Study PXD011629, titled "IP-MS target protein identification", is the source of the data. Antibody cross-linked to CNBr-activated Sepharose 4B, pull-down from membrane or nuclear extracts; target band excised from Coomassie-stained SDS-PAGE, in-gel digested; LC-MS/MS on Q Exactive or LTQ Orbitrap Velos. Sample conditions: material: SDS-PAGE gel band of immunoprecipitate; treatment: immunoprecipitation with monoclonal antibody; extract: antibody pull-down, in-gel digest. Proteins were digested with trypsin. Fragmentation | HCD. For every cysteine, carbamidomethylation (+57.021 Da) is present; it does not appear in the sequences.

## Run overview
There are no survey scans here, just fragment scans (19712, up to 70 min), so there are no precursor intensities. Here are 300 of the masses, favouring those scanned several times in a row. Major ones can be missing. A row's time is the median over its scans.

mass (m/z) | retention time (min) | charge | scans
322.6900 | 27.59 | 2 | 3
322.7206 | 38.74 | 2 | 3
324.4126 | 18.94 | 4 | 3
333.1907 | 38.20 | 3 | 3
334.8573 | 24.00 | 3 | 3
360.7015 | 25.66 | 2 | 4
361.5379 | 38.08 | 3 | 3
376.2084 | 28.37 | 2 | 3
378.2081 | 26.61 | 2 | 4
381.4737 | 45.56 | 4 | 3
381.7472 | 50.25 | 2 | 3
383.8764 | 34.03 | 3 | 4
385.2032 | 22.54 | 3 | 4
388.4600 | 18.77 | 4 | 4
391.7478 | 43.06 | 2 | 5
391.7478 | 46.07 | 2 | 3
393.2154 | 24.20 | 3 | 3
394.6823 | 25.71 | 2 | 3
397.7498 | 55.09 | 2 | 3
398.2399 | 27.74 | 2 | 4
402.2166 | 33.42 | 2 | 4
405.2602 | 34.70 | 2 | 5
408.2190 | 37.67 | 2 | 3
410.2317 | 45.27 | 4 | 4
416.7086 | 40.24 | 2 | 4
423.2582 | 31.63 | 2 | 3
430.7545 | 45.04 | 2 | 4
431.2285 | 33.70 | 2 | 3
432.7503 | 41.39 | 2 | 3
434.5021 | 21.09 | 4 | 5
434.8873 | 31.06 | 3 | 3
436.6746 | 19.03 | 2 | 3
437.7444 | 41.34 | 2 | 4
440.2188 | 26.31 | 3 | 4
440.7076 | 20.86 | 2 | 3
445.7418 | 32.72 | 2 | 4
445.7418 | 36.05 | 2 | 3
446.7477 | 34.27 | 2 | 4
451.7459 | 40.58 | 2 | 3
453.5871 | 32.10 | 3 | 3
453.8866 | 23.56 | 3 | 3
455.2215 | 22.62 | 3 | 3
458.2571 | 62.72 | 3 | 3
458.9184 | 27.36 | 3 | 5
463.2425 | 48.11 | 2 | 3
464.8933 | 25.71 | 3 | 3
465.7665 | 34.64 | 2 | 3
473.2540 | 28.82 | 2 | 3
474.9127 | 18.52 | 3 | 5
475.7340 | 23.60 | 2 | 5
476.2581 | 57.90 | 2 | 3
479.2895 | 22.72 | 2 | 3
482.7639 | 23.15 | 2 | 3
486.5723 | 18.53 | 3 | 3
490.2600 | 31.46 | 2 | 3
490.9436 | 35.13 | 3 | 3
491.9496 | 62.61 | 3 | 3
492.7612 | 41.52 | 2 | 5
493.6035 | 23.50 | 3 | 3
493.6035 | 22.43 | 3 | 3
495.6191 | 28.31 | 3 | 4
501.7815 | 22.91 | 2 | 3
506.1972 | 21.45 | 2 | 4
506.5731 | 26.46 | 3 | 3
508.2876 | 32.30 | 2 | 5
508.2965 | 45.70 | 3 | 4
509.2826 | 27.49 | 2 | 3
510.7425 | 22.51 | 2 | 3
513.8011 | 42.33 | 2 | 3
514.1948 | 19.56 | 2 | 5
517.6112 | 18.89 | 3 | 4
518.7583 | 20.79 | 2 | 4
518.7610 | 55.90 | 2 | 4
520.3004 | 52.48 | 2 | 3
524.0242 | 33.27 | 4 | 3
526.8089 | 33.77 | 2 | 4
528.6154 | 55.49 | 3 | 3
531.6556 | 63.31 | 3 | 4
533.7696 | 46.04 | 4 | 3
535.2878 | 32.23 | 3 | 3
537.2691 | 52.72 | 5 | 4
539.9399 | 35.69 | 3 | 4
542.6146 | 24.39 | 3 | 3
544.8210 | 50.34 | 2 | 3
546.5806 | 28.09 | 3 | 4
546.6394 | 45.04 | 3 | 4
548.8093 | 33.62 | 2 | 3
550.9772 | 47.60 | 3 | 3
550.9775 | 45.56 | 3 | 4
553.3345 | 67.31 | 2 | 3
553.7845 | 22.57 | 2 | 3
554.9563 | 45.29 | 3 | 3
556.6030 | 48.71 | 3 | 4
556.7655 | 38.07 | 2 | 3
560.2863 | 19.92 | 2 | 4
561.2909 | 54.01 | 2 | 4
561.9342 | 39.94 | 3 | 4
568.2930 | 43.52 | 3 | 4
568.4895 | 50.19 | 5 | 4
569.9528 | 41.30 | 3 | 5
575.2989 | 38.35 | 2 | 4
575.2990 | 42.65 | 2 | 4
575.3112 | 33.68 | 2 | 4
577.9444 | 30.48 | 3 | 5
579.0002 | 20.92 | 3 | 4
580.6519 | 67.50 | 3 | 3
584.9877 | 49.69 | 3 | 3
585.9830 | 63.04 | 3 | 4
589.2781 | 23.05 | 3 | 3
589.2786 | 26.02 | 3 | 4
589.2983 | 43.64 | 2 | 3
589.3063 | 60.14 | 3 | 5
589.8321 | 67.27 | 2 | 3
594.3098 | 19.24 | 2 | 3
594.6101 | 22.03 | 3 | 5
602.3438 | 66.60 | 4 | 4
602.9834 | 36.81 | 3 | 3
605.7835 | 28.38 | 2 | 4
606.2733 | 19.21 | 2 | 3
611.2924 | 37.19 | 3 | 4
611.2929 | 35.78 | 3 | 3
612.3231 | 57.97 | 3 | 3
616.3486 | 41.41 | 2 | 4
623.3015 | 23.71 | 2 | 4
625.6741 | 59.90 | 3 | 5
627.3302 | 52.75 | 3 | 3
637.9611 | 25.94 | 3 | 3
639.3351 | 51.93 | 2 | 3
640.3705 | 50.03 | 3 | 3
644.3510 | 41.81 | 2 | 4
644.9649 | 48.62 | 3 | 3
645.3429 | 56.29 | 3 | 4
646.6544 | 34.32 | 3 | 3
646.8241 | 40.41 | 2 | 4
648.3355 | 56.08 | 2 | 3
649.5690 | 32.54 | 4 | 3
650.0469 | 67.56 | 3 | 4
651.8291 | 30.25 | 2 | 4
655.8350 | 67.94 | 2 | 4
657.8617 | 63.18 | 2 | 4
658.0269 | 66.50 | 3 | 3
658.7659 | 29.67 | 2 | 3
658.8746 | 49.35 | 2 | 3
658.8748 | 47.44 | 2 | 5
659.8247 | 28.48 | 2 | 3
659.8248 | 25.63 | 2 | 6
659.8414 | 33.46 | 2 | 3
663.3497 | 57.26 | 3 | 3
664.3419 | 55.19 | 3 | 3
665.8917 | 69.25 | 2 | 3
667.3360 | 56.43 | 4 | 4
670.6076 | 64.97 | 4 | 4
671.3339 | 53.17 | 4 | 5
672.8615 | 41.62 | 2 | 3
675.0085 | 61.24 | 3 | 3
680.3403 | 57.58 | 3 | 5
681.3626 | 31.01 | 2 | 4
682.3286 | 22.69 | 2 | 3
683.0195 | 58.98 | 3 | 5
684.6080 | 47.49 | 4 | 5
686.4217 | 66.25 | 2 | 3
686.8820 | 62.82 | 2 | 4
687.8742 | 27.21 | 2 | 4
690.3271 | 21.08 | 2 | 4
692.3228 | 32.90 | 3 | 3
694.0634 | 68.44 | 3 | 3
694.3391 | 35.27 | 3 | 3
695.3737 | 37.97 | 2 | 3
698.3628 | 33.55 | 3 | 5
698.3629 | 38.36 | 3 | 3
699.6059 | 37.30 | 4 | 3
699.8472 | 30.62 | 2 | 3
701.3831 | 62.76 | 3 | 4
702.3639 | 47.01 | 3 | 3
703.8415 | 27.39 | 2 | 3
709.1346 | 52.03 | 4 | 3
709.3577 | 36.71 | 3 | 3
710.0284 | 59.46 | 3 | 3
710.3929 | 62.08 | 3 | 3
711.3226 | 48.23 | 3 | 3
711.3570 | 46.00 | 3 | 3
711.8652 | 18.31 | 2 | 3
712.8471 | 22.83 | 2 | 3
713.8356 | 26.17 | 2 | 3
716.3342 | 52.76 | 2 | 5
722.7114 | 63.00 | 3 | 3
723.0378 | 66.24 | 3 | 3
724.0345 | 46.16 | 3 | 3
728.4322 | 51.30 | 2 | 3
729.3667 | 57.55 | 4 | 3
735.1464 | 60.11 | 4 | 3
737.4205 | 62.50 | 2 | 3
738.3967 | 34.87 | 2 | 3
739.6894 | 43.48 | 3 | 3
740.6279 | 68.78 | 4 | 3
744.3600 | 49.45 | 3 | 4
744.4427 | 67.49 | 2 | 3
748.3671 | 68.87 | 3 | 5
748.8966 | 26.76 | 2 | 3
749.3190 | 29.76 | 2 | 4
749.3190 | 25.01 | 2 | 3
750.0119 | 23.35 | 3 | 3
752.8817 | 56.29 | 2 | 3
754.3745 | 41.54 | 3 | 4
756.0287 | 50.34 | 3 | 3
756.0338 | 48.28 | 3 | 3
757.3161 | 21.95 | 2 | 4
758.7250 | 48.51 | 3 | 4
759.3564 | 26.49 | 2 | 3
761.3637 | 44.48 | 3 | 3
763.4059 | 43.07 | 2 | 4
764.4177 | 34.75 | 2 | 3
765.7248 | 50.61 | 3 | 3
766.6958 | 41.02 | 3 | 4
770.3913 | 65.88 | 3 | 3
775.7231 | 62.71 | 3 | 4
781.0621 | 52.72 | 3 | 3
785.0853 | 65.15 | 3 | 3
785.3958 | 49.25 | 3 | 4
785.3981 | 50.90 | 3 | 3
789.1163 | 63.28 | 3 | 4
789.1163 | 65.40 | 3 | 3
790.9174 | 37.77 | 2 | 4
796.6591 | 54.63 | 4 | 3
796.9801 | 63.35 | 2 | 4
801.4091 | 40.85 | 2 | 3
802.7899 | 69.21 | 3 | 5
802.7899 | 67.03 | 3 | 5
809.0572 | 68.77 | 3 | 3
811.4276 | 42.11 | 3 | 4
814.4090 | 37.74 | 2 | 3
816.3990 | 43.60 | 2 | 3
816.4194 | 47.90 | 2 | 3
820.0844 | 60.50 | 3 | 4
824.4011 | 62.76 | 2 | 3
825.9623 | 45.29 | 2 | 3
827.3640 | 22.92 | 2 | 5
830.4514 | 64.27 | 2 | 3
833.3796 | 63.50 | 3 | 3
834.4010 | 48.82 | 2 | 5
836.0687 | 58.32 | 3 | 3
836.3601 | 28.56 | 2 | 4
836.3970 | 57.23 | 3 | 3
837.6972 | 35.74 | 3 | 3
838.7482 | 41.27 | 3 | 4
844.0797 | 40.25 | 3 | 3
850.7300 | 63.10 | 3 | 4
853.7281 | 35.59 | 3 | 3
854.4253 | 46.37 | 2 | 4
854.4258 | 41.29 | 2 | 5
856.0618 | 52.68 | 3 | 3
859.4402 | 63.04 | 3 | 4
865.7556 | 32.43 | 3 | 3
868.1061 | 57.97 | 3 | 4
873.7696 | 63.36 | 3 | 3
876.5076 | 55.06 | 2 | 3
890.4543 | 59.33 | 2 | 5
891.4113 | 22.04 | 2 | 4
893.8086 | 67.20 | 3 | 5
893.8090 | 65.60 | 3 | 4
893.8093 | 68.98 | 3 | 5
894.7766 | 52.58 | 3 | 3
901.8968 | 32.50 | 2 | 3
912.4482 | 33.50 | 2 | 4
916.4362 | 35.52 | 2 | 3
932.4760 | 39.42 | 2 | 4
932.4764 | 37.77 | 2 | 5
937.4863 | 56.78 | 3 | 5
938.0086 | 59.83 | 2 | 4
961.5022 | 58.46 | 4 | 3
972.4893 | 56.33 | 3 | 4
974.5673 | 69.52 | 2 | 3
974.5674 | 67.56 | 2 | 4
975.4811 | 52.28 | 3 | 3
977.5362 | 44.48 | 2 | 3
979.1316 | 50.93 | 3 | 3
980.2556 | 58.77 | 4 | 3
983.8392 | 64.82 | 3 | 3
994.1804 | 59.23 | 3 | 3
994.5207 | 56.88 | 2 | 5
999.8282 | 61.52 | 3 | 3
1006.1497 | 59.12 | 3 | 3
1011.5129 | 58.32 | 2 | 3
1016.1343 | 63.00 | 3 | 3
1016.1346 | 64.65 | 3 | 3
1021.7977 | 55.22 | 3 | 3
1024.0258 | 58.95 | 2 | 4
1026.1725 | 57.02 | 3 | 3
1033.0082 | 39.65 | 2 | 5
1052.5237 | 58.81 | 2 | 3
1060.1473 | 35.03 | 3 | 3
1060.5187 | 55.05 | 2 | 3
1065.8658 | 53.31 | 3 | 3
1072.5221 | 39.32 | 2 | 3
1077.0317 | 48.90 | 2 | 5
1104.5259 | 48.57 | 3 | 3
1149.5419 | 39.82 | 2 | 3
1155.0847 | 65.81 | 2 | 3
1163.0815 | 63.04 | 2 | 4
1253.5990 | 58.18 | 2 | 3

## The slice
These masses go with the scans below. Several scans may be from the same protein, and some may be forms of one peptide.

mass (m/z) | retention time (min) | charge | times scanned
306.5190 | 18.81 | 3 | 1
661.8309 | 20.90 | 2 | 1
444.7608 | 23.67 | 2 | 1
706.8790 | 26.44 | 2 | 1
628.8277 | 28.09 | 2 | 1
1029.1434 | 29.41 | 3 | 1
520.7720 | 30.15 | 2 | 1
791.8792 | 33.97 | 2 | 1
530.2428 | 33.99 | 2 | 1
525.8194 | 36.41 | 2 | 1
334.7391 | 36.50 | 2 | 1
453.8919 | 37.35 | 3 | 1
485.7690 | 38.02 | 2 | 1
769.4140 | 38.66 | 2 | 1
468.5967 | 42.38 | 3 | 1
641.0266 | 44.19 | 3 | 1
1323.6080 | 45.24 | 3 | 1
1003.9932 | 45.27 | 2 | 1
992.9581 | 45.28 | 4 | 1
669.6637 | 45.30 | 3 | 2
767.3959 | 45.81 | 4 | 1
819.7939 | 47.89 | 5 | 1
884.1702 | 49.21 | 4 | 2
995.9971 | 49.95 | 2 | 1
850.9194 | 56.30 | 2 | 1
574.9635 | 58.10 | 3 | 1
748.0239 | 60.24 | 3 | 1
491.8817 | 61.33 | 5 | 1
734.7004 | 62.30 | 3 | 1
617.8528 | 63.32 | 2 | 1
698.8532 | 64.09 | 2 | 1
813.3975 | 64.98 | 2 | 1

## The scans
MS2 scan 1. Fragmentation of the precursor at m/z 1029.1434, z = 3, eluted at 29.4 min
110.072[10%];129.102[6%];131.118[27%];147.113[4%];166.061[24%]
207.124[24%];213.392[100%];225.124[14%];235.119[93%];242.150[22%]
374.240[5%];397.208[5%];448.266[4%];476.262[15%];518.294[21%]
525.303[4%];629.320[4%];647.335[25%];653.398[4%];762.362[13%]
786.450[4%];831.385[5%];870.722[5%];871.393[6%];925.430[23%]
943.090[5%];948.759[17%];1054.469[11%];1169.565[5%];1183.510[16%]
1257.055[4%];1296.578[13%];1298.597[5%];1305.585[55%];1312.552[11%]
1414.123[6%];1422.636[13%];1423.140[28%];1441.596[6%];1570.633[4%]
Peak labels: 147.113 y1 | 374.240 y3 | 518.294 y5 | 647.335 y6 | 762.362 y7 | 925.430 y8 | 1054.469 y9 | 1183.510 y10 | 1312.552 y11 | 1441.596 y12 | 1570.633 y13 | 1257.055 y21 2+ | 1305.585 y22 2+ | 1422.636 y24 2+ | 948.759 y24 3+ | 242.150 b2 | 476.262 b4 | 129.102 y1-H2O | 629.320 y6-H2O | 1296.578 y22-H2O 2+ | 1414.123 y24-NH3 2+ | 225.124 b2-NH3 | 448.266 a4 | 207.124 internal-PH-CO | 235.119 internal-PH | 397.208 internal-PGLE | 525.303 internal-PGLEK | 653.398 internal-PGLEKK | 110.072 imm H | 1423.140 y24 2+ 13C
Candidate sequences:
1) LQPHPGLEKKEEEEEEEEYDEGSNLK, probability 99%
Protein: Malectin (MLEC, Q14165, Homo sapiens)

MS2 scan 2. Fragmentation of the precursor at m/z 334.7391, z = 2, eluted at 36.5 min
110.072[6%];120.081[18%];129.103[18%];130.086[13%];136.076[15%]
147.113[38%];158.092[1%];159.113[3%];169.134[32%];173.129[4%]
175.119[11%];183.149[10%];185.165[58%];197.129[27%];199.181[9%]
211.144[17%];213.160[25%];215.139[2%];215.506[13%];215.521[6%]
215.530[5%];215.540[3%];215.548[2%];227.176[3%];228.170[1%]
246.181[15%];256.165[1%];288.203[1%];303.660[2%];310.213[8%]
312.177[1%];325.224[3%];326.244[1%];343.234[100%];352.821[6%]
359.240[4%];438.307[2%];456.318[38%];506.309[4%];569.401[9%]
Peak labels: no ion series assigned
Candidate sequences: no reliable match

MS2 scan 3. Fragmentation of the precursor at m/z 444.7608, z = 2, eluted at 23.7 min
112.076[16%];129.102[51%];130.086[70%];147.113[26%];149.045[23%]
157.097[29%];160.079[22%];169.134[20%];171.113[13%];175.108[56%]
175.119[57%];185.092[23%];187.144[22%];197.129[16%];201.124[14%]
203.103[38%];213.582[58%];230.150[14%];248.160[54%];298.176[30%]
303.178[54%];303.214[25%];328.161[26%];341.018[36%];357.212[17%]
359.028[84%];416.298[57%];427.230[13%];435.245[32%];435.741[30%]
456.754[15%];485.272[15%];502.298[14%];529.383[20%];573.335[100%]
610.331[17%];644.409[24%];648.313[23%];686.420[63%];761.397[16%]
Peak labels: 147.113 y1 | 502.298 y4 | 573.335 y5 | 686.420 y6 | 203.103 b2 | 129.102 y1-H2O | 130.086 y1-NH3 | 357.212 y3-NH3 | 485.272 y4-NH3 | 185.092 b2-H2O | 298.176 b3-H2O | 175.108 a2 | 328.161 internal-AQQ | 427.230 internal-AQQV
Candidate sequences:
1) TTIAQQVK, probability 99%
Protein: Vesicle-fusing ATPase (NSF, P46459, Homo sapiens)

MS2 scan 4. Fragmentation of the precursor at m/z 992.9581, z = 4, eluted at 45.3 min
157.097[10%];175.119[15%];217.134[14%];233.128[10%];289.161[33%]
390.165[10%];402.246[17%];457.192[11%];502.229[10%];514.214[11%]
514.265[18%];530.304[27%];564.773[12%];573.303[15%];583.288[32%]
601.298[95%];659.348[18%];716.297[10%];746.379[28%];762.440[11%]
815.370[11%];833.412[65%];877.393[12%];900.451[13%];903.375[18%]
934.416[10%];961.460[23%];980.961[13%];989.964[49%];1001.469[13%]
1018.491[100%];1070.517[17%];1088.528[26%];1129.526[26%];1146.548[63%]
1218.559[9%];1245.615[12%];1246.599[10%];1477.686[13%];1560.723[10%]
Peak labels: 175.119 y1 | 289.161 y2 | 402.246 y3 | 530.304 y4 | 659.348 y5 | 746.379 y6 | 833.412 y7 | 961.460 y8 | 1018.491 y9 | 1146.548 y10 | 1245.615 y11 | 1560.723 y16 | 989.964 y20 2+ | 502.229 b5 | 601.298 b6 | 900.451 b9 | 1088.528 b11 | 1477.686 b14 | 1001.469 y9-NH3 | 1129.526 y10-NH3 | 564.773 y10-H2O 2+ | 980.961 y20-H2O 2+ | 583.288 b6-H2O | 1070.517 b11-H2O | 157.097 a2 | 573.303 a6 | 390.165 internal-PYE | 457.192 internal-PTEE | 514.265 internal-PPYGV
Candidate sequences:
1) SPPYGVPTTSTPYEGPTEEPFSSGGGGSVQGQSSEQLNR, probability 90%
Protein: Mitochondrial outer membrane protein SLC25A46 (SLC25A46, Q96AG3, Homo sapiens)

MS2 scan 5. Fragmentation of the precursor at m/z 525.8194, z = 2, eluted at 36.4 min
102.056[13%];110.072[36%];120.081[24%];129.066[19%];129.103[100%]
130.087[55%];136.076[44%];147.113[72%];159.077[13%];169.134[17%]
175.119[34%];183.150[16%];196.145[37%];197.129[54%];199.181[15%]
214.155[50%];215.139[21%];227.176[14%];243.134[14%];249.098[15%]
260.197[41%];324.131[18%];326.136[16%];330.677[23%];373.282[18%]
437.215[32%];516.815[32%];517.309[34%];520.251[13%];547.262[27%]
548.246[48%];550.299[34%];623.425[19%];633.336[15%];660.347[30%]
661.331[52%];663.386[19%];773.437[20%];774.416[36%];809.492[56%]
Peak labels: 147.113 y1 | 260.197 y2 | 373.282 y3 | 623.425 y5 | 809.492 y7 | 129.103 y1-H2O | 130.087 y1-NH3 | 547.262 b5-H2O | 548.246 b5-NH3 | 660.347 b6-H2O | 661.331 b6-NH3 | 330.677 b6-H2O 2+ | 773.437 b7-H2O | 774.416 b7-NH3 | 214.155 a2 | 516.815 parent-H2O 2+ | 517.309 parent-NH3 2+ | 199.181 internal-LL-CO | 227.176 internal-LL | 324.131 internal-GEH | 437.215 internal-IGEH | 102.056 imm E | 110.072 imm H
Candidate sequences:
1) QIGEHLLLK, probability 99%
Protein: Mitochondrial outer membrane protein SLC25A46 (SLC25A46, Q96AG3, Homo sapiens)

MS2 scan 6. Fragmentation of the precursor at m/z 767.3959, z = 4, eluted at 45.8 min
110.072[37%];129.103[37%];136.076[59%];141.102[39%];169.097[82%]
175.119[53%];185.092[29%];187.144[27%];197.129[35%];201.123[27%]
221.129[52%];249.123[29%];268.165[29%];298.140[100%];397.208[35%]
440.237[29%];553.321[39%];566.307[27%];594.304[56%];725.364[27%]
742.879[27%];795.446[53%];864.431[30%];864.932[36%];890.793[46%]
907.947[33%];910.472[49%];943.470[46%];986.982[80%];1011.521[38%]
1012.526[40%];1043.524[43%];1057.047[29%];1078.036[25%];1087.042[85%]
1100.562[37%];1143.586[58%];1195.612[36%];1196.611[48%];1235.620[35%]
Peak labels: 175.119 y1 | 440.237 y3 | 553.321 y4 | 795.446 y6 | 910.472 y7 | 1011.521 y8 | 1235.620 y10 | 864.431 y14 2+ | 907.947 y15 2+ | 943.470 y16 2+ | 986.982 y17 2+ | 1043.524 y18 2+ | 1087.042 y19 2+ | 1143.586 y20 2+ | 890.793 y24 3+ | 197.129 b2 | 268.165 b3 | 397.208 b4 | 1078.036 y19-H2O 2+ | 141.102 internal-PA-CO | 169.097 internal-PA | 185.092 internal-PS | 201.123 internal-SL | 298.140 internal-PAE | 110.072 imm H | 864.932 y14 2+ 13C | 1012.526 y8 13C
Candidate sequences:
1) VPAEPSSLLSLSASHNQLSHTDLELHQR, probability 99%
Protein: DISP complex protein LRCH3 (LRCH3, Q96II8, Homo sapiens)

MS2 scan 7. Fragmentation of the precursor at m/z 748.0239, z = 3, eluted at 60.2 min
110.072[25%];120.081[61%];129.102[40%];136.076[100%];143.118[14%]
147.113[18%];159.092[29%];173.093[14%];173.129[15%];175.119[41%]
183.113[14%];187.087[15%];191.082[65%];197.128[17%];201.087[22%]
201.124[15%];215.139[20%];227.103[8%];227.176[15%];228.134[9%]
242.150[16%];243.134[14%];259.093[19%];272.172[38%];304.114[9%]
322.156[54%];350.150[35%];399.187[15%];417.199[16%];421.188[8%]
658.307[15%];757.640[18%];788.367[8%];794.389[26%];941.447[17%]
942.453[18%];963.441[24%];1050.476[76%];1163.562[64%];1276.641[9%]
Peak labels: 175.119 y1 | 658.307 y4 | 963.441 y7 | 1050.476 y8 | 1163.562 y9 | 1276.641 y10 | 350.150 b2 | 421.188 b3 | 322.156 a2 | 173.093 internal-AE-CO | 173.129 internal-IS-CO | 183.113 internal-IS-H2O | 197.128 internal-TI-H2O | 201.087 internal-AE | 201.124 internal-IS | 215.139 internal-TI | 227.176 internal-II | 243.134 internal-EI | 304.114 internal-SDT | 417.199 internal-ISDT | 110.072 imm H | 120.081 imm F | 136.076 imm Y | 159.092 imm W
Candidate sequences:
1) YWAEISDTIISGTFHQW[Dioxidation]R, probability 40%
Protein: Sigma non-opioid intracellular receptor 1 (SIGMAR1, Q99720, Homo sapiens), if the peptide is right

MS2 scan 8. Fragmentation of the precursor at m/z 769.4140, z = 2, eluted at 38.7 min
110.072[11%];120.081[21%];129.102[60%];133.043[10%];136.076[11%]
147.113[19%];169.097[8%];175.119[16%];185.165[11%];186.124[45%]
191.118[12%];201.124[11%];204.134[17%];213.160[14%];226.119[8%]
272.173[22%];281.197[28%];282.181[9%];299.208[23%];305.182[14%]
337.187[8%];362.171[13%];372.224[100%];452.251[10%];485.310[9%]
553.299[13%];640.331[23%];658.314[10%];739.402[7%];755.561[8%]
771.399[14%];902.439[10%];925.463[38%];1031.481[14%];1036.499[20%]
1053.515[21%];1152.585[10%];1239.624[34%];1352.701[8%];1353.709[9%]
Peak labels: 147.113 y1 | 204.134 y2 | 305.182 y3 | 452.251 y4 | 553.299 y5 | 640.331 y6 | 739.402 y7 | 925.463 y9 | 1053.515 y10 | 1152.585 y11 | 1239.624 y12 | 1352.701 y13 | 186.124 b2 | 299.208 b3 | 485.310 b5 | 129.102 y1-H2O | 1036.499 y10-NH3 | 169.097 b2-NH3 | 281.197 b3-H2O | 282.181 b3-NH3 | 201.124 internal-LS | 120.081 imm F | 1353.709 y13 13C
Candidate sequences:
1) GKLSVQGEVSTFTGK, probability 99%
Protein: Malectin (MLEC, Q14165, Homo sapiens)

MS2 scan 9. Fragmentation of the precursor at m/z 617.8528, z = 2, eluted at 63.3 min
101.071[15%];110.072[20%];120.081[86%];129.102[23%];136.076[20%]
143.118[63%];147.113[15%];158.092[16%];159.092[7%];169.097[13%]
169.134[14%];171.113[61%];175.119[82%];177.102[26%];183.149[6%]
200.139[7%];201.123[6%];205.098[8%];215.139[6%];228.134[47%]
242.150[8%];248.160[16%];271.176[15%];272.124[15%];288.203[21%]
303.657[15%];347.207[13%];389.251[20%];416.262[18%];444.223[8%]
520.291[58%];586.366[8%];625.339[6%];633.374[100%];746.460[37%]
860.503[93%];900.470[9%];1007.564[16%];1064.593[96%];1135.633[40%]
Peak labels: 175.119 y1 | 288.203 y2 | 389.251 y3 | 520.291 y4 | 633.374 y5 | 746.460 y6 | 860.503 y7 | 1007.564 y8 | 1064.593 y9 | 1135.633 y10 | 171.113 b2 | 228.134 b3 | 158.092 y1-NH3 | 271.176 y2-NH3 | 143.118 a2 | 200.139 a3 | 177.102 internal-GF-CO | 205.098 internal-GF | 215.139 internal-TL | 120.081 imm F
Candidate sequences:
1) VAGFNLLMTLR, probability 99%
Protein: T cell receptor alpha chain constant (TRAC, P01848, Homo sapiens) (or a close relative)

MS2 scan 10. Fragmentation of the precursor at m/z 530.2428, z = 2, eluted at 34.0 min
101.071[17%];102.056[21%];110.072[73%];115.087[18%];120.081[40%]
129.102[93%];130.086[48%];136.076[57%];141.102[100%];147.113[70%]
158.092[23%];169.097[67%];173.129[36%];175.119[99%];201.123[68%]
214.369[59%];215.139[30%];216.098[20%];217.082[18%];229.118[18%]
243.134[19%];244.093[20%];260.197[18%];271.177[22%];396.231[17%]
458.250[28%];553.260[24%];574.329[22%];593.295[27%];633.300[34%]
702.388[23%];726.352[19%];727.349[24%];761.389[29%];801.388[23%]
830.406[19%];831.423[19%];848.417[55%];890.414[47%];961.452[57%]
Peak labels: no ion series assigned
Candidate sequences: not identified

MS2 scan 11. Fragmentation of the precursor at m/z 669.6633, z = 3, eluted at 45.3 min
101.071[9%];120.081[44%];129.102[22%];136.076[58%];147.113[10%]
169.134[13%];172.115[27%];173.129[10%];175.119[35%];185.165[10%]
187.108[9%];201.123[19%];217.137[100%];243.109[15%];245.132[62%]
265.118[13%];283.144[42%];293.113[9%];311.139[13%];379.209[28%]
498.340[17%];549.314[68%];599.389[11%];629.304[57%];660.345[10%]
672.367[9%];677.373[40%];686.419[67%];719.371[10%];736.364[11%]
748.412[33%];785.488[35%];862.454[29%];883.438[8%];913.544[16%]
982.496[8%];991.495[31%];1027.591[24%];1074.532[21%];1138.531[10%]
Peak labels: 175.119 y1 | 379.209 y3 | 549.314 y5 | 677.373 y6 | 748.412 y7 | 862.454 y8 | 991.495 y9 | 1138.531 y10 | 245.132 b2 | 660.345 y6-NH3 | 1074.532 y10-CH4SO | 217.137 a2 | 187.108 internal-VS | 243.109 internal-GQG | 101.071 imm Q | 120.081 imm F
Candidate sequences:
1) MLVSGQGPVM[Oxidation]ENAQGLGFR, probability 99%
Protein: Haloacid dehalogenase-like hydrolase domain-containing 5 (HDHD5, Q9BXW7, Homo sapiens)
Apparently also in the isolation window: FYNQVSTPLLR (2+, m/z 669.36): 311.139 b2 | 498.340 y4 | 599.389 y5 | 686.419 y6 | 785.488 y7 | 913.544 y8 | 1027.591 y9

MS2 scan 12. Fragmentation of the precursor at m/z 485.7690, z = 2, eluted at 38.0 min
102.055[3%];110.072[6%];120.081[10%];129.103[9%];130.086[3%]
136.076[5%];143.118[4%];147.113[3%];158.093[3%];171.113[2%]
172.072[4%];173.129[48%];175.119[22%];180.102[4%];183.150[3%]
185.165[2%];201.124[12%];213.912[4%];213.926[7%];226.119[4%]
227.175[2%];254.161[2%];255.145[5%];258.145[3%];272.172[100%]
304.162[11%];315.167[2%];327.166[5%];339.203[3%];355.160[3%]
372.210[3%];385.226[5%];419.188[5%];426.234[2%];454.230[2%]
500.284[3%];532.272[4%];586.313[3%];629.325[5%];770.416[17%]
Peak labels: 175.119 y1 | 272.172 y2 | 500.284 y4 | 770.416 y7 | 201.124 b2 | 258.145 b3 | 158.093 y1-NH3 | 254.161 y2-H2O | 255.145 y2-NH3 | 355.160 b4-NH3 | 454.230 b5-NH3 | 173.129 a2 | 143.118 internal-LG-CO | 171.113 internal-LG | 172.072 internal-GN
Candidate sequences:
1) SLGNVLDPR, probability 99%
Protein: Valine--tRNA ligase, mitochondrial (VARS2, Q5ST30, Homo sapiens)

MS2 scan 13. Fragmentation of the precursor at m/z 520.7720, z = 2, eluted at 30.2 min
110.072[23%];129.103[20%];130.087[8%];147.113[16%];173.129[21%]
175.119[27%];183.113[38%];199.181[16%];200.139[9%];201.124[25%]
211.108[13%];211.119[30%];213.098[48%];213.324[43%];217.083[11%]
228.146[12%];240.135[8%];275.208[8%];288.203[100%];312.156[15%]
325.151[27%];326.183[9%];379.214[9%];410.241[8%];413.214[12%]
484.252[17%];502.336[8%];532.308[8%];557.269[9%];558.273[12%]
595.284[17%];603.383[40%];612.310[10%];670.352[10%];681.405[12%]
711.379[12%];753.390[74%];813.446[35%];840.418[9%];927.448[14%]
Peak labels: 213.098 y2 | 326.183 y3 | 413.214 y4 | 484.252 y5 | 612.310 y6 | 711.379 y7 | 840.418 y8 | 927.448 y9 | 201.124 b2 | 595.284 y6-NH3 | 183.113 b2-H2O | 312.156 b3-H2O | 173.129 a2 | 110.072 imm H
Candidate sequences:
1) LSEVQASLHG, probability 99%
Protein: DnaJ homolog subfamily B member 12 (DNAJB12, Q9NXW2, Homo sapiens)

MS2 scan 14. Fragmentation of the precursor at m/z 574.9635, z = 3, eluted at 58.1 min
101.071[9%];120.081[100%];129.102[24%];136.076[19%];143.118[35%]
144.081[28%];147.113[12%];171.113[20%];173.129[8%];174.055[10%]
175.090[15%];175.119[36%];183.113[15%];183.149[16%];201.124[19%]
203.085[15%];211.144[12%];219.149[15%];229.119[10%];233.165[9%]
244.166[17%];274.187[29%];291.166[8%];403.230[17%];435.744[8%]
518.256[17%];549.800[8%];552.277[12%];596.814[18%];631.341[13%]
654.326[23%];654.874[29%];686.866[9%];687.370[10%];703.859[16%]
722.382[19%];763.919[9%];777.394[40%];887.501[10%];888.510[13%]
Peak labels: 175.119 y1 | 686.866 y11 2+ | 203.085 b2 | 175.090 a2 | 120.081 imm F | 687.370 y11 2+ 13C
Candidate sequences:
1) MAFPLLDM[Oxidation]VDLERR via the M+1 peak, probability 40%
Protein: Haloacid dehalogenase-like hydrolase domain-containing 5 (HDHD5, Q9BXW7, Homo sapiens), if the peptide is right

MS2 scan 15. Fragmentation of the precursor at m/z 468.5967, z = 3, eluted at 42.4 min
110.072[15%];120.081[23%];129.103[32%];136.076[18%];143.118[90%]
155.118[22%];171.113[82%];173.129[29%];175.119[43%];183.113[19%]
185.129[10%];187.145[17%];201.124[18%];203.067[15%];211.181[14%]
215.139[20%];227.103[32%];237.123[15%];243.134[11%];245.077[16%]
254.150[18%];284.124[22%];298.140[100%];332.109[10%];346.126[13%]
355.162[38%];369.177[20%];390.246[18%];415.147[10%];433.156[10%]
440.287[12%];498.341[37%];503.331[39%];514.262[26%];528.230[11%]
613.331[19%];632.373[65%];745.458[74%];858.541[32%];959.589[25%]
Peak labels: 175.119 y1 | 390.246 y3 | 503.331 y4 | 632.373 y5 | 745.458 y6 | 858.541 y7 | 959.589 y8 | 201.124 b2 | 183.113 b2-H2O | 298.140 b3-H2O | 528.230 b5-H2O | 173.129 a2 | 187.145 internal-TL-CO | 203.067 internal-SD | 215.139 internal-TL | 243.134 internal-LE | 245.077 internal-DE | 332.109 internal-SDE | 346.126 internal-DET | 433.156 internal-SDET
Candidate sequences:
1) LSDETLLEISKR, probability 99%
Protein: Hexokinase-2 (HK2, P52789, Homo sapiens)

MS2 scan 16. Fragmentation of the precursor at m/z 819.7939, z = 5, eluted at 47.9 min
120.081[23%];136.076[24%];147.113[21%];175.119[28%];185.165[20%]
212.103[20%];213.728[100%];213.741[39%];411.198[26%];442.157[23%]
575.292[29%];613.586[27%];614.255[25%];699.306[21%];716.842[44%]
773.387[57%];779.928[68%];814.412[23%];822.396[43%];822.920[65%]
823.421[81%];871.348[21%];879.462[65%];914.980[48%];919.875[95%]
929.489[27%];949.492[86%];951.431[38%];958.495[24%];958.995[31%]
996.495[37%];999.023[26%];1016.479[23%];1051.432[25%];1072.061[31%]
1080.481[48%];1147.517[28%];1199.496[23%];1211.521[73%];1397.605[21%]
Peak labels: no ion series assigned
Candidate sequences: no reliable match

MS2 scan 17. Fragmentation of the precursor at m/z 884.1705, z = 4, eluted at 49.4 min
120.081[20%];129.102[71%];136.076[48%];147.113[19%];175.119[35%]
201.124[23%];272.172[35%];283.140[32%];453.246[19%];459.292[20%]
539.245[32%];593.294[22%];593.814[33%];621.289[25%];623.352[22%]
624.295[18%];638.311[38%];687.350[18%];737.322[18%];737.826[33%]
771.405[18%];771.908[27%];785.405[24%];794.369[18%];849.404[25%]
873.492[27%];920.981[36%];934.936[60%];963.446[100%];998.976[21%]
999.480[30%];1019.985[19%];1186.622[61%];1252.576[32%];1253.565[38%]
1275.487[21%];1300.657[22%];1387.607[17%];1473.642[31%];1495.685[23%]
Peak labels: no ion series assigned
Candidate sequences: unidentified

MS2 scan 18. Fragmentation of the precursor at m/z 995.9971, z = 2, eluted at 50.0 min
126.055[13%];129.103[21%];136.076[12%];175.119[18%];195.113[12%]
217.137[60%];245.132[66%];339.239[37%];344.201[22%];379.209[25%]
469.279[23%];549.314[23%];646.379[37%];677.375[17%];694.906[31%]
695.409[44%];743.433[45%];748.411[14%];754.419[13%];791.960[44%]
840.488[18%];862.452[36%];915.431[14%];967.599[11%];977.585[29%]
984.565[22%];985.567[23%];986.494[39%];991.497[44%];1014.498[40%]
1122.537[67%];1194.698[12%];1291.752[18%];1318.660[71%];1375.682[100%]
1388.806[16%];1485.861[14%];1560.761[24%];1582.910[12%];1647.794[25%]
Relative to scan 11, this peptide measures about 15.99 Da lighter. Recurring here: that scan's b2, y1, y3, y5, y6, y7, y8 and y9. Moved by the same mass: scan 11's y10 to 1122.537.
Peak labels: 175.119 y1 | 379.209 y3 | 549.314 y5 | 677.375 y6 | 748.411 y7 | 862.452 y8 | 991.497 y9 | 1122.537 y10 | 1318.660 y12 | 1375.682 y13 | 1560.761 y15 | 1647.794 y16 | 245.132 b2 | 344.201 b3 | 217.137 a2
Candidate sequences:
1) MLVSGQGPVMENAQGLGFR, probability 99%
Protein: Haloacid dehalogenase-like hydrolase domain-containing 5 (HDHD5, Q9BXW7, Homo sapiens)
Apparently also in the isolation window: RVNQSENSVPPPPPPPPPLPPPPPNPIR (3+, m/z 995.54): 915.431 b8 | 984.565 y9 | 1014.498 b9 | 1194.698 y11 | 1291.752 y12 | 1388.806 y13 | 1485.861 y14 | 1582.910 y15

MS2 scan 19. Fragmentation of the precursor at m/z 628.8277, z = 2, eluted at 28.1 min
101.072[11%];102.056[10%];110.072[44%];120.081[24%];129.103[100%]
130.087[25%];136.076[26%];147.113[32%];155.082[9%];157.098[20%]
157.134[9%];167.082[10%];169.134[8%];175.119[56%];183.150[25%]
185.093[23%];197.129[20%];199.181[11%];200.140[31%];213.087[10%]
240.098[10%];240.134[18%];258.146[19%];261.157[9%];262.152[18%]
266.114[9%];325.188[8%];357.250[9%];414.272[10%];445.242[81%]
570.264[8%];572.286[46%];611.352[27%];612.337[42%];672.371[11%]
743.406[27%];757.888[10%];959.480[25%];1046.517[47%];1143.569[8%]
Peak labels: 147.113 y1 | 261.157 y3 | 445.242 y5 | 672.371 y7 | 743.406 y8 | 959.480 y10 | 1046.517 y11 | 1143.569 y12 | 572.286 y12 2+ | 129.103 y1-H2O | 130.087 y1-NH3 | 183.150 a2 | 325.188 internal-NLP
Candidate sequences:
1) IPSTDANLPSGGK, probability 99%
Protein: Ras-related protein Rab-22A (RAB22A, Q9UL26, Homo sapiens)

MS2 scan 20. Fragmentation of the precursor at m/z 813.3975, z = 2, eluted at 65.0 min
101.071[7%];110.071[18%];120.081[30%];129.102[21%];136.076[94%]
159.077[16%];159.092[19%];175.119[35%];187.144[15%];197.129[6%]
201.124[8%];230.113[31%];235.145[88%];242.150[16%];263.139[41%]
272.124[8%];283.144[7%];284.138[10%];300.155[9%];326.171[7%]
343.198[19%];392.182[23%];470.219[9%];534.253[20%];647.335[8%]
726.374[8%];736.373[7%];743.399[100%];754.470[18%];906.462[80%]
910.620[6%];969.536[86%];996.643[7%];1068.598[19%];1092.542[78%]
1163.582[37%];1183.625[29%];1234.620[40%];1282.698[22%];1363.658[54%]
Peak labels: 175.119 y1 | 743.399 y5 | 906.462 y6 | 1092.542 y7 | 1163.582 y8 | 1234.620 y9 | 1363.658 y10 | 263.139 b2 | 392.182 b3 | 534.253 b5 | 726.374 y5-NH3 | 235.145 a2 | 272.124 internal-EAA | 284.138 internal-PW | 300.155 internal-VEA | 470.219 internal-PWW | 136.076 imm Y | 159.092 imm W
Candidate sequences:
1) YVEAAWYPWWVR, probability 99%
Protein: Valine--tRNA ligase, mitochondrial (VARS2, Q5ST30, Homo sapiens)

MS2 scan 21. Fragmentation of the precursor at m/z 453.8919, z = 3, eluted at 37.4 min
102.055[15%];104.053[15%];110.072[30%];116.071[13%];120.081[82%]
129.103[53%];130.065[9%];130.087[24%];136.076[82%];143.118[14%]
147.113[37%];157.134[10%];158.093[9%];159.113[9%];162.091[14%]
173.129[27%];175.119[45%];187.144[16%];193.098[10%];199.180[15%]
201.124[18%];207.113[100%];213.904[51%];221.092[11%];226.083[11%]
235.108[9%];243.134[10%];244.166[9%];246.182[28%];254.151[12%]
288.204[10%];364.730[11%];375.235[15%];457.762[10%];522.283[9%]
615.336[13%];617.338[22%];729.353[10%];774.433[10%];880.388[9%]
Peak labels: 147.113 y1 | 246.182 y2 | 774.433 y7 | 235.108 b2 | 129.103 y1-H2O | 130.087 y1-NH3 | 207.113 a2 | 193.098 internal-YG-CO | 221.092 internal-YG | 104.053 imm M | 120.081 imm F | 136.076 imm Y
Candidate sequences:
1) SFYGMADKVDVK, probability 90%
Protein: Alpha-1,6-mannosyl-glycoprotein 2-beta-N-acetylglucosaminyltransferase (MGAT2, Q10469, Homo sapiens)

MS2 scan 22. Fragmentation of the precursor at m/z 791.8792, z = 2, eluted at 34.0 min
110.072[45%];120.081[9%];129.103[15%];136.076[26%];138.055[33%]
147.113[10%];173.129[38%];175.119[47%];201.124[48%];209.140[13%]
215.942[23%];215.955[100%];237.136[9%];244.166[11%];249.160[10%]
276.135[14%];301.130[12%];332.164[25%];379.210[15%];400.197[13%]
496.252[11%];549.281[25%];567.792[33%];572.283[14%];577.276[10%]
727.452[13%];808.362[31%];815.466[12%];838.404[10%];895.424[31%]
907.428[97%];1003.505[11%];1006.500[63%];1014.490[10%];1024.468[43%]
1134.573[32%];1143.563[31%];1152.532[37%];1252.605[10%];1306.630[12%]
Peak labels: 175.119 y1 | 496.252 y4 | 838.404 y7 | 895.424 y8 | 1024.468 y9 | 1152.532 y10 | 201.124 b2 | 332.164 b3 | 173.129 a2 | 136.076 imm Y
Candidate sequences:
1) TVMVQEGNVESAYR, probability 99%
Protein: Small ribosomal subunit protein bS21m (MRPS21, P82921, Homo sapiens)

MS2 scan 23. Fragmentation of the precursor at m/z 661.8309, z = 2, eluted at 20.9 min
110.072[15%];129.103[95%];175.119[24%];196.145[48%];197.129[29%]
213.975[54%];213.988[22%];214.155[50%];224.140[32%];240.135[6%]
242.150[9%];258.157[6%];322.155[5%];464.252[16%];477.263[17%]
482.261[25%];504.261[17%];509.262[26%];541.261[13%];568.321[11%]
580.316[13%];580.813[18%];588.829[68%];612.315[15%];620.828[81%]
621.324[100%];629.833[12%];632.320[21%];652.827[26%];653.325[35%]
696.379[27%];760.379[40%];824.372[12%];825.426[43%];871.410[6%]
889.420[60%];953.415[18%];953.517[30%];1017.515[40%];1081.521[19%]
Peak labels: 175.119 y1 | 322.155 y2 | 824.372 y6 | 953.415 y7 | 1081.521 y8 | 541.261 y8 2+ | 242.150 b2 | 258.157 y2-CH4SO | 504.261 y4-CH4SO | 632.320 y5-CH4SO | 760.379 y6-CH4SO | 889.420 y7-CH4SO | 1017.515 y8-CH4SO | 509.262 y8-CH4SO 2+ | 224.140 b2-H2O | 482.261 b4-NH3 | 214.155 a2 | 629.833 parent-CH4SO 2+ | 652.827 parent-H2O 2+ | 653.325 parent-NH3 2+
Candidate sequences:
1) QLKEQQM[Oxidation]VM[Oxidation]R, probability 99%
Protein: Protein transport protein Sec61 subunit alpha isoform 1 (SEC61A1, P61619, Homo sapiens) (or a close relative)

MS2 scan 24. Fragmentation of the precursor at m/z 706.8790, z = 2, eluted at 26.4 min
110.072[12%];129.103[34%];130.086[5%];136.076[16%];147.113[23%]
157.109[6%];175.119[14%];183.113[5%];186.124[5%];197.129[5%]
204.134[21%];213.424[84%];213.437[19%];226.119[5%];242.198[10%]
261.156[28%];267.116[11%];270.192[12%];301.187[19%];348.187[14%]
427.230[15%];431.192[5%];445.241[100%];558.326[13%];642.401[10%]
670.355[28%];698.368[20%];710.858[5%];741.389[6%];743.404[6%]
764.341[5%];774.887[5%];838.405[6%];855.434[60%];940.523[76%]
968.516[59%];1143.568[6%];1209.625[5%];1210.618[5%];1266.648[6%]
Against scan 19, this peptide measures about 156.10 Da heavier. The peaks in common include that scan's y1, y3, y5, y8 and y12.
Peak labels: 147.113 y1 | 204.134 y2 | 261.156 y3 | 348.187 y4 | 445.241 y5 | 558.326 y6 | 743.404 y8 | 1143.568 y12 | 270.192 b2 | 670.355 b6 | 741.389 b7 | 855.434 b8 | 968.516 b9 | 1209.625 b12 | 1266.648 b13 | 129.103 y1-H2O | 130.086 y1-NH3 | 186.124 y2-H2O | 427.230 y5-H2O | 838.405 b8-NH3 | 242.198 a2 | 940.523 a9 | 698.368 parent-NH3 2+ | 1210.618 b12 13C
Candidate sequences:
1) RIPSTDANLPSGGK, probability 99%
Protein: Ras-related protein Rab-22A (RAB22A, Q9UL26, Homo sapiens)

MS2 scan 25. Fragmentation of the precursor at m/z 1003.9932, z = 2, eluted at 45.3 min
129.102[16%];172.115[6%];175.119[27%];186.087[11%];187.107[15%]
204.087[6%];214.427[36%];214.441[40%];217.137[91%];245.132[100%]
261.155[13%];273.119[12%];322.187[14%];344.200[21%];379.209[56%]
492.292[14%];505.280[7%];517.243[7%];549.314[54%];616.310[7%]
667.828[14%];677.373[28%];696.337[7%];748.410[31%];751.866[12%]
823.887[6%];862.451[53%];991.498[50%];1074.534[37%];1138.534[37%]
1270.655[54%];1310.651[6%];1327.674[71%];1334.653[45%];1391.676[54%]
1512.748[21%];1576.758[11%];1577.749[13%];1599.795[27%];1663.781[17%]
The same neutral mass as scan 11, in a different charge state and at about the same time. Recurring here: that scan's y1, y3, y5, y6, y7, y8, y9 and y10.
Peak labels: 175.119 y1 | 322.187 y2 | 379.209 y3 | 492.292 y4 | 549.314 y5 | 677.373 y6 | 748.410 y7 | 862.451 y8 | 991.498 y9 | 1138.534 y10 | 1334.653 y12 | 667.828 y12 2+ | 1391.676 y13 | 696.337 y13 2+ | 1576.758 y15 | 1663.781 y16 | 245.132 b2 | 344.200 b3 | 616.310 b6 | 1074.534 y10-CH4SO | 1270.655 y12-CH4SO | 1327.674 y13-CH4SO | 1512.748 y15-CH4SO | 1599.795 y16-CH4SO | 823.887 y16-NH3 2+ | 217.137 a2 | 186.087 internal-GQ | 187.107 internal-VS | 273.119 internal-SGQ | 1577.749 y15 13C
Candidate sequences:
1) MLVSGQGPVM[Oxidation]ENAQGLGFR, probability 99%
Protein: Haloacid dehalogenase-like hydrolase domain-containing 5 (HDHD5, Q9BXW7, Homo sapiens)

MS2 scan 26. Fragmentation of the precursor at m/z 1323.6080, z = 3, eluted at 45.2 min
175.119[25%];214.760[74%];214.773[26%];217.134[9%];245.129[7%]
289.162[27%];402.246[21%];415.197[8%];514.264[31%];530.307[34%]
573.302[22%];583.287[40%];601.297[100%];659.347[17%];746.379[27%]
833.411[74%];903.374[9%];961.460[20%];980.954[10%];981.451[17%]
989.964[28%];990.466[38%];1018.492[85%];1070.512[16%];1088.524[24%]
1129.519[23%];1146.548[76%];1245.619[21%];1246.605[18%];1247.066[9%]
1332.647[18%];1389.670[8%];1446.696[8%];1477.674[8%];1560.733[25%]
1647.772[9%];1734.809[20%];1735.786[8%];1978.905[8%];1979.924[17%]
The same neutral mass as scan 4, in a different charge state and at about the same time. Shared peaks include that scan's y5, y6, y7, y9, y10, y11, y16 and y20 2+.
Peak labels: 175.119 y1 | 289.162 y2 | 402.246 y3 | 530.307 y4 | 659.347 y5 | 746.379 y6 | 833.411 y7 | 1018.492 y9 | 1146.548 y10 | 1245.619 y11 | 1332.647 y12 | 1389.670 y13 | 1446.696 y14 | 1560.733 y16 | 1647.772 y17 | 1734.809 y18 | 1978.905 y20 | 989.964 y20 2+ | 601.297 b6 | 1088.524 b11 | 1477.674 b14 | 1129.519 y10-NH3 | 980.954 y20-H2O 2+ | 981.451 y20-NH3 2+ | 583.287 b6-H2O | 1070.512 b11-H2O | 573.302 a6 | 217.134 internal-PF-CO | 245.129 internal-PF | 415.197 internal-PPYG | 514.264 internal-PPYGV | 990.466 y20 2+ 13C | 1979.924 y20 13C
Candidate sequences:
1) SPPYGVPTTSTPYEGPTEEPFSSGGGGSVQGQSSEQLNR, probability 99%
Protein: Mitochondrial outer membrane protein SLC25A46 (SLC25A46, Q96AG3, Homo sapiens)

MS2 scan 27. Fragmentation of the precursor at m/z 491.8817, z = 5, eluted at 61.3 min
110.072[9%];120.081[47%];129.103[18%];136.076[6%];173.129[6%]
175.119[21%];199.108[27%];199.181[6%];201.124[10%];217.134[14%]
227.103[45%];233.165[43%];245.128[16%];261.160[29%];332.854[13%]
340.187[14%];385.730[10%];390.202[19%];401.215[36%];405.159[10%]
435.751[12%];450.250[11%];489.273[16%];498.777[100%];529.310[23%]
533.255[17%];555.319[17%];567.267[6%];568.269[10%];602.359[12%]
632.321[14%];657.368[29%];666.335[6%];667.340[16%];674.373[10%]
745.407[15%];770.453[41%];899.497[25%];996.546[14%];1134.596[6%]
Peak labels: 175.119 y1 | 401.215 y3 | 529.310 y4 | 657.368 y5 | 770.453 y6 | 385.730 y6 2+ | 899.497 y7 | 450.250 y7 2+ | 996.546 y8 | 498.777 y8 2+ | 332.854 y8 3+ | 555.319 y9 2+ | 261.160 b2 | 390.202 b3 | 489.273 b4 | 602.359 b5 | 1134.596 b9 | 233.165 a2 | 199.108 internal-PE-CO | 217.134 internal-PF-CO | 227.103 internal-PE | 245.128 internal-PF | 340.187 internal-LPE | 405.159 internal-PFC | 533.255 internal-KPFC | 120.081 imm F
Candidate sequences:
1) FLEVIKPFCVILPEIQKPER, probability 99%
Protein: Protein transport protein Sec61 subunit alpha isoform 1 (SEC61A1, P61619, Homo sapiens)

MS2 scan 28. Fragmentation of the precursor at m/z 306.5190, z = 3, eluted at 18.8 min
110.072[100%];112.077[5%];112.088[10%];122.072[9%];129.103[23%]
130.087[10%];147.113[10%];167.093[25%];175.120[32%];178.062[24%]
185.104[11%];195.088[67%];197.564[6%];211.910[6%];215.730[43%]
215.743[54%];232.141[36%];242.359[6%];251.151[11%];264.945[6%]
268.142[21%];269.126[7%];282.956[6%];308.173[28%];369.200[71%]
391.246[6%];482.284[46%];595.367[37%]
Peak labels: 175.120 y1 | 232.141 y2 | 369.200 y3 | 185.104 y3 2+ | 482.284 y4 | 595.367 y5 | 167.093 internal-GH-CO | 195.088 internal-GH | 251.151 internal-HL | 308.173 internal-GHL | 110.072 imm H | 112.088 imm R-NH3
Candidate sequences:
1) KGHLIHGR, probability 99%
Protein: Acid ceramidase (ASAH1, Q13510, Homo sapiens)

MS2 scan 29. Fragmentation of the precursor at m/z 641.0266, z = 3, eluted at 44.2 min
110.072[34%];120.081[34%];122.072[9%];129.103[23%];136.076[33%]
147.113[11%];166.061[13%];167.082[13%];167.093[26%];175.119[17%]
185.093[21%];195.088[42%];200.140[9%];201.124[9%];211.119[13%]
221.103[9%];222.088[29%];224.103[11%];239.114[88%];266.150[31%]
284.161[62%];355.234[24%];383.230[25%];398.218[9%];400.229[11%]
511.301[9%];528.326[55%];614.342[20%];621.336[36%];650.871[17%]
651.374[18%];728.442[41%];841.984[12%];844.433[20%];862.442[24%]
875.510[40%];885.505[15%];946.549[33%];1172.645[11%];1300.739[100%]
Peak labels: 147.113 y1 | 528.326 y4 | 728.442 y6 | 875.510 y7 | 946.549 y8 | 1300.739 y12 | 650.871 y12 2+ | 841.984 y16 2+ | 239.114 b2 | 621.336 b6 | 862.442 b9 | 129.103 y1-H2O | 511.301 y4-NH3 | 221.103 b2-H2O | 844.433 b9-H2O | 211.119 a2 | 167.082 internal-PS-H2O | 185.093 internal-PS | 201.124 internal-SI | 266.150 internal-PSV-H2O | 284.161 internal-PSV | 383.230 internal-PSVV | 110.072 imm H | 120.081 imm F | 651.374 y12 2+ 13C
Candidate sequences:
1) THPSVVPGSIAFSLPQRK, probability 90%
Protein: Vesicle-fusing ATPase (NSF, P46459, Homo sapiens)

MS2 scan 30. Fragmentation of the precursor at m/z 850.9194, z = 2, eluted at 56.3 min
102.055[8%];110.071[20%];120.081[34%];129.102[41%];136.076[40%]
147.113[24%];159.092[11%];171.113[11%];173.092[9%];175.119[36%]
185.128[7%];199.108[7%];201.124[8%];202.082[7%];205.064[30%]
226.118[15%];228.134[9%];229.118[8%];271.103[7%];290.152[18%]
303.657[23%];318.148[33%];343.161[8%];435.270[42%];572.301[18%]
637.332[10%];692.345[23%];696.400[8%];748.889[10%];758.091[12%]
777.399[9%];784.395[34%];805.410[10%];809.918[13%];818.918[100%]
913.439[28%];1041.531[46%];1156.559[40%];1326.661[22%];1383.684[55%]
Peak labels: 175.119 y1 | 435.270 y3 | 637.332 y5 | 784.395 y6 | 913.439 y7 | 1041.531 y8 | 1156.559 y9 | 1326.661 y11 | 1383.684 y12 | 692.345 y12 2+ | 748.889 y13 2+ | 777.399 y14 2+ | 205.064 b2 | 318.148 b3 | 290.152 a3 | 818.918 parent-CH4SO 2+ | 171.113 internal-GI | 201.124 internal-LD-CO | 228.134 internal-GIG | 229.118 internal-LD | 343.161 internal-GGLD | 102.055 imm E | 120.081 imm F
Candidate sequences:
1) M[Oxidation]GIGGLDKEFSDIFR, probability 99%
Protein: Vesicle-fusing ATPase (NSF, P46459, Homo sapiens)

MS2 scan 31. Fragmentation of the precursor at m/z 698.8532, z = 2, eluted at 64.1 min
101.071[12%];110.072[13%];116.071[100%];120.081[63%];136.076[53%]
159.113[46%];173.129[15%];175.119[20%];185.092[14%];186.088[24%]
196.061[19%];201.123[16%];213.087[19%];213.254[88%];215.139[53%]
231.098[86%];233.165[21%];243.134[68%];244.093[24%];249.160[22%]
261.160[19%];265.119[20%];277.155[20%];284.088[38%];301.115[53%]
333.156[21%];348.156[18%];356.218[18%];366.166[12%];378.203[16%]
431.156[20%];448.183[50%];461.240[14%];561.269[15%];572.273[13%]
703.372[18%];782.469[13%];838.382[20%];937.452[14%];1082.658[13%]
Peak labels: 116.071 y1 | 231.098 y2 | 243.134 b2 | 356.218 b3 | 213.087 y2-H2O | 703.372 b6-H2O | 215.139 a2 | 301.115 internal-GQD | 333.156 internal-FGQ | 348.156 internal-TTY-H2O | 366.166 internal-TTY | 378.203 internal-TYL | 448.183 internal-FGQD | 101.071 imm Q | 120.081 imm F | 136.076 imm Y
Candidate sequences:
1) LELTTYLFGQDP, probability 90%
Protein: Sigma non-opioid intracellular receptor 1 (SIGMAR1, Q99720, Homo sapiens)

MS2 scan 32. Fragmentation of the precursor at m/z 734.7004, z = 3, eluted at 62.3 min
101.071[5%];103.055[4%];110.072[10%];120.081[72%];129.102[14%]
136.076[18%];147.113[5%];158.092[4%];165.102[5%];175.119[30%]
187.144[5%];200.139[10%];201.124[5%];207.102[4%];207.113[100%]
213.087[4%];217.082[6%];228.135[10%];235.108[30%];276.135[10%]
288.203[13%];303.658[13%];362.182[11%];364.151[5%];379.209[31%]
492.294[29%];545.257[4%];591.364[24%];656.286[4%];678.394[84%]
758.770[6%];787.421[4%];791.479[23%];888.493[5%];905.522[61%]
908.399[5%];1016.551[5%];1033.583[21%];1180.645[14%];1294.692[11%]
Peak labels: 175.119 y1 | 379.209 y3 | 492.294 y4 | 591.364 y5 | 678.394 y6 | 791.479 y7 | 905.522 y8 | 1033.583 y9 | 1180.645 y10 | 1294.692 y11 | 235.108 b2 | 364.151 b3 | 908.399 b8 | 158.092 y1-NH3 | 362.182 y3-NH3 | 888.493 y8-NH3 | 1016.551 y9-NH3 | 207.113 a2 | 200.139 internal-NL-CO | 201.124 internal-LS | 217.082 internal-TD | 228.135 internal-NL | 276.135 internal-FQ | 101.071 imm Q | 120.081 imm F
Candidate sequences:
1) SFETDTNLNFQNLSVIGFR, probability 99%
Protein: T cell receptor alpha chain constant (TRAC, P01848, Homo sapiens) (or a close relative)

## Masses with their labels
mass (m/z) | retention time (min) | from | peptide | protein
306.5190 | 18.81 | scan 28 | KGHLIHGR | ASAH1
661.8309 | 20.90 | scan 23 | QLKEQQM[Oxidation]VM[Oxidation]R | SEC61A1 (or a close relative)
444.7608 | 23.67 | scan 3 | TTIAQQVK | NSF
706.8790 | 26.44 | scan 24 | RIPSTDANLPSGGK | RAB22A
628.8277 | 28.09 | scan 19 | IPSTDANLPSGGK | RAB22A
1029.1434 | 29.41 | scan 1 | LQPHPGLEKKEEEEEEEEYDEGSNLK | MLEC
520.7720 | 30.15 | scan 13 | LSEVQASLHG | DNAJB12
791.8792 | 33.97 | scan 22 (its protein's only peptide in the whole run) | TVMVQEGNVESAYR | MRPS21 (rests on one peptide)
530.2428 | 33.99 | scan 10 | unknown | -
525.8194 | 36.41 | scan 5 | QIGEHLLLK | SLC25A46
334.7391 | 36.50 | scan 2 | unknown | -
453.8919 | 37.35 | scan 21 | SFYGMADKVDVK | MGAT2
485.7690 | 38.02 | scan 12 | SLGNVLDPR | VARS2
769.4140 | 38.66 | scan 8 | GKLSVQGEVSTFTGK | MLEC
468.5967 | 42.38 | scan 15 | LSDETLLEISKR | HK2
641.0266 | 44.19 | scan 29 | THPSVVPGSIAFSLPQRK | NSF
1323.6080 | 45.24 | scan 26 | SPPYGVPTTSTPYEGPTEEPFSSGGGGSVQGQSSEQLNR | SLC25A46
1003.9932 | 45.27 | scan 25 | MLVSGQGPVM[Oxidation]ENAQGLGFR | HDHD5
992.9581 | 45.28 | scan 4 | SPPYGVPTTSTPYEGPTEEPFSSGGGGSVQGQSSEQLNR | SLC25A46
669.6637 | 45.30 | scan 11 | MLVSGQGPVM[Oxidation]ENAQGLGFR | HDHD5
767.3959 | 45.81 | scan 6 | VPAEPSSLLSLSASHNQLSHTDLELHQR | LRCH3
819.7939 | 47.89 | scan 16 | unknown | -
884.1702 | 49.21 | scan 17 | unknown | -
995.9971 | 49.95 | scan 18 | MLVSGQGPVMENAQGLGFR | HDHD5
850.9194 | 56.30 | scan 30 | M[Oxidation]GIGGLDKEFSDIFR | NSF
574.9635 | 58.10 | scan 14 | MAFPLLDM[Oxidation]VDLERR via the M+1 peak (only a guess) | HDHD5, if the peptide is right
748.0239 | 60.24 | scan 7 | YWAEISDTIISGTFHQW[Dioxidation]R (only a guess) | SIGMAR1, if the peptide is right
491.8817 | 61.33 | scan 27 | FLEVIKPFCVILPEIQKPER | SEC61A1
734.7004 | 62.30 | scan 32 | SFETDTNLNFQNLSVIGFR | TRAC (or a close relative)
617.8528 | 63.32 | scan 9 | VAGFNLLMTLR | TRAC (or a close relative)
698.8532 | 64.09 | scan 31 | LELTTYLFGQDP | SIGMAR1
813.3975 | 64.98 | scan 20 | YVEAAWYPWWVR | VARS2

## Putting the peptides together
- Scans 1 and 8: 2 peptides of Malectin (MLEC, Q14165, Homo sapiens). These scans cover residues 176-190 and 221-246 of its 292 residues.
- Scans 3, 29 and 30: 3 peptides of Vesicle-fusing ATPase (NSF, P46459, Homo sapiens). These scans cover residues 51-68, 218-232 and 692-699 of its 744 residues.
- Scans 4, 5 and 26: 2 peptides of Mitochondrial outer membrane protein SLC25A46 (SLC25A46, Q96AG3, Homo sapiens). These scans cover residues 61-99 and 198-206 of its 418 residues.
- Scans 9 and 32: 2 peptides of T cell receptor alpha chain constant (TRAC, P01848, Homo sapiens). These scans cover residues 102-120 and 126-136 of its 140 residues. Each could also come from a close relative.
- Scans 12 and 20: 2 peptides of Valine--tRNA ligase, mitochondrial (VARS2, Q5ST30, Homo sapiens). These scans cover residues 108-119 and 662-670 of its 1063 residues.
- Scans 19 and 24: 2 peptides of Ras-related protein Rab-22A (RAB22A, Q9UL26, Homo sapiens). These scans cover residues 165-178 of its 194 residues.
- Scans 23 and 27: 2 peptides of Protein transport protein Sec61 subunit alpha isoform 1 (SEC61A1, P61619, Homo sapiens). These scans cover residues 5-24 and 393-402 of its 476 residues. 1 of the peptides could also come from a close relative.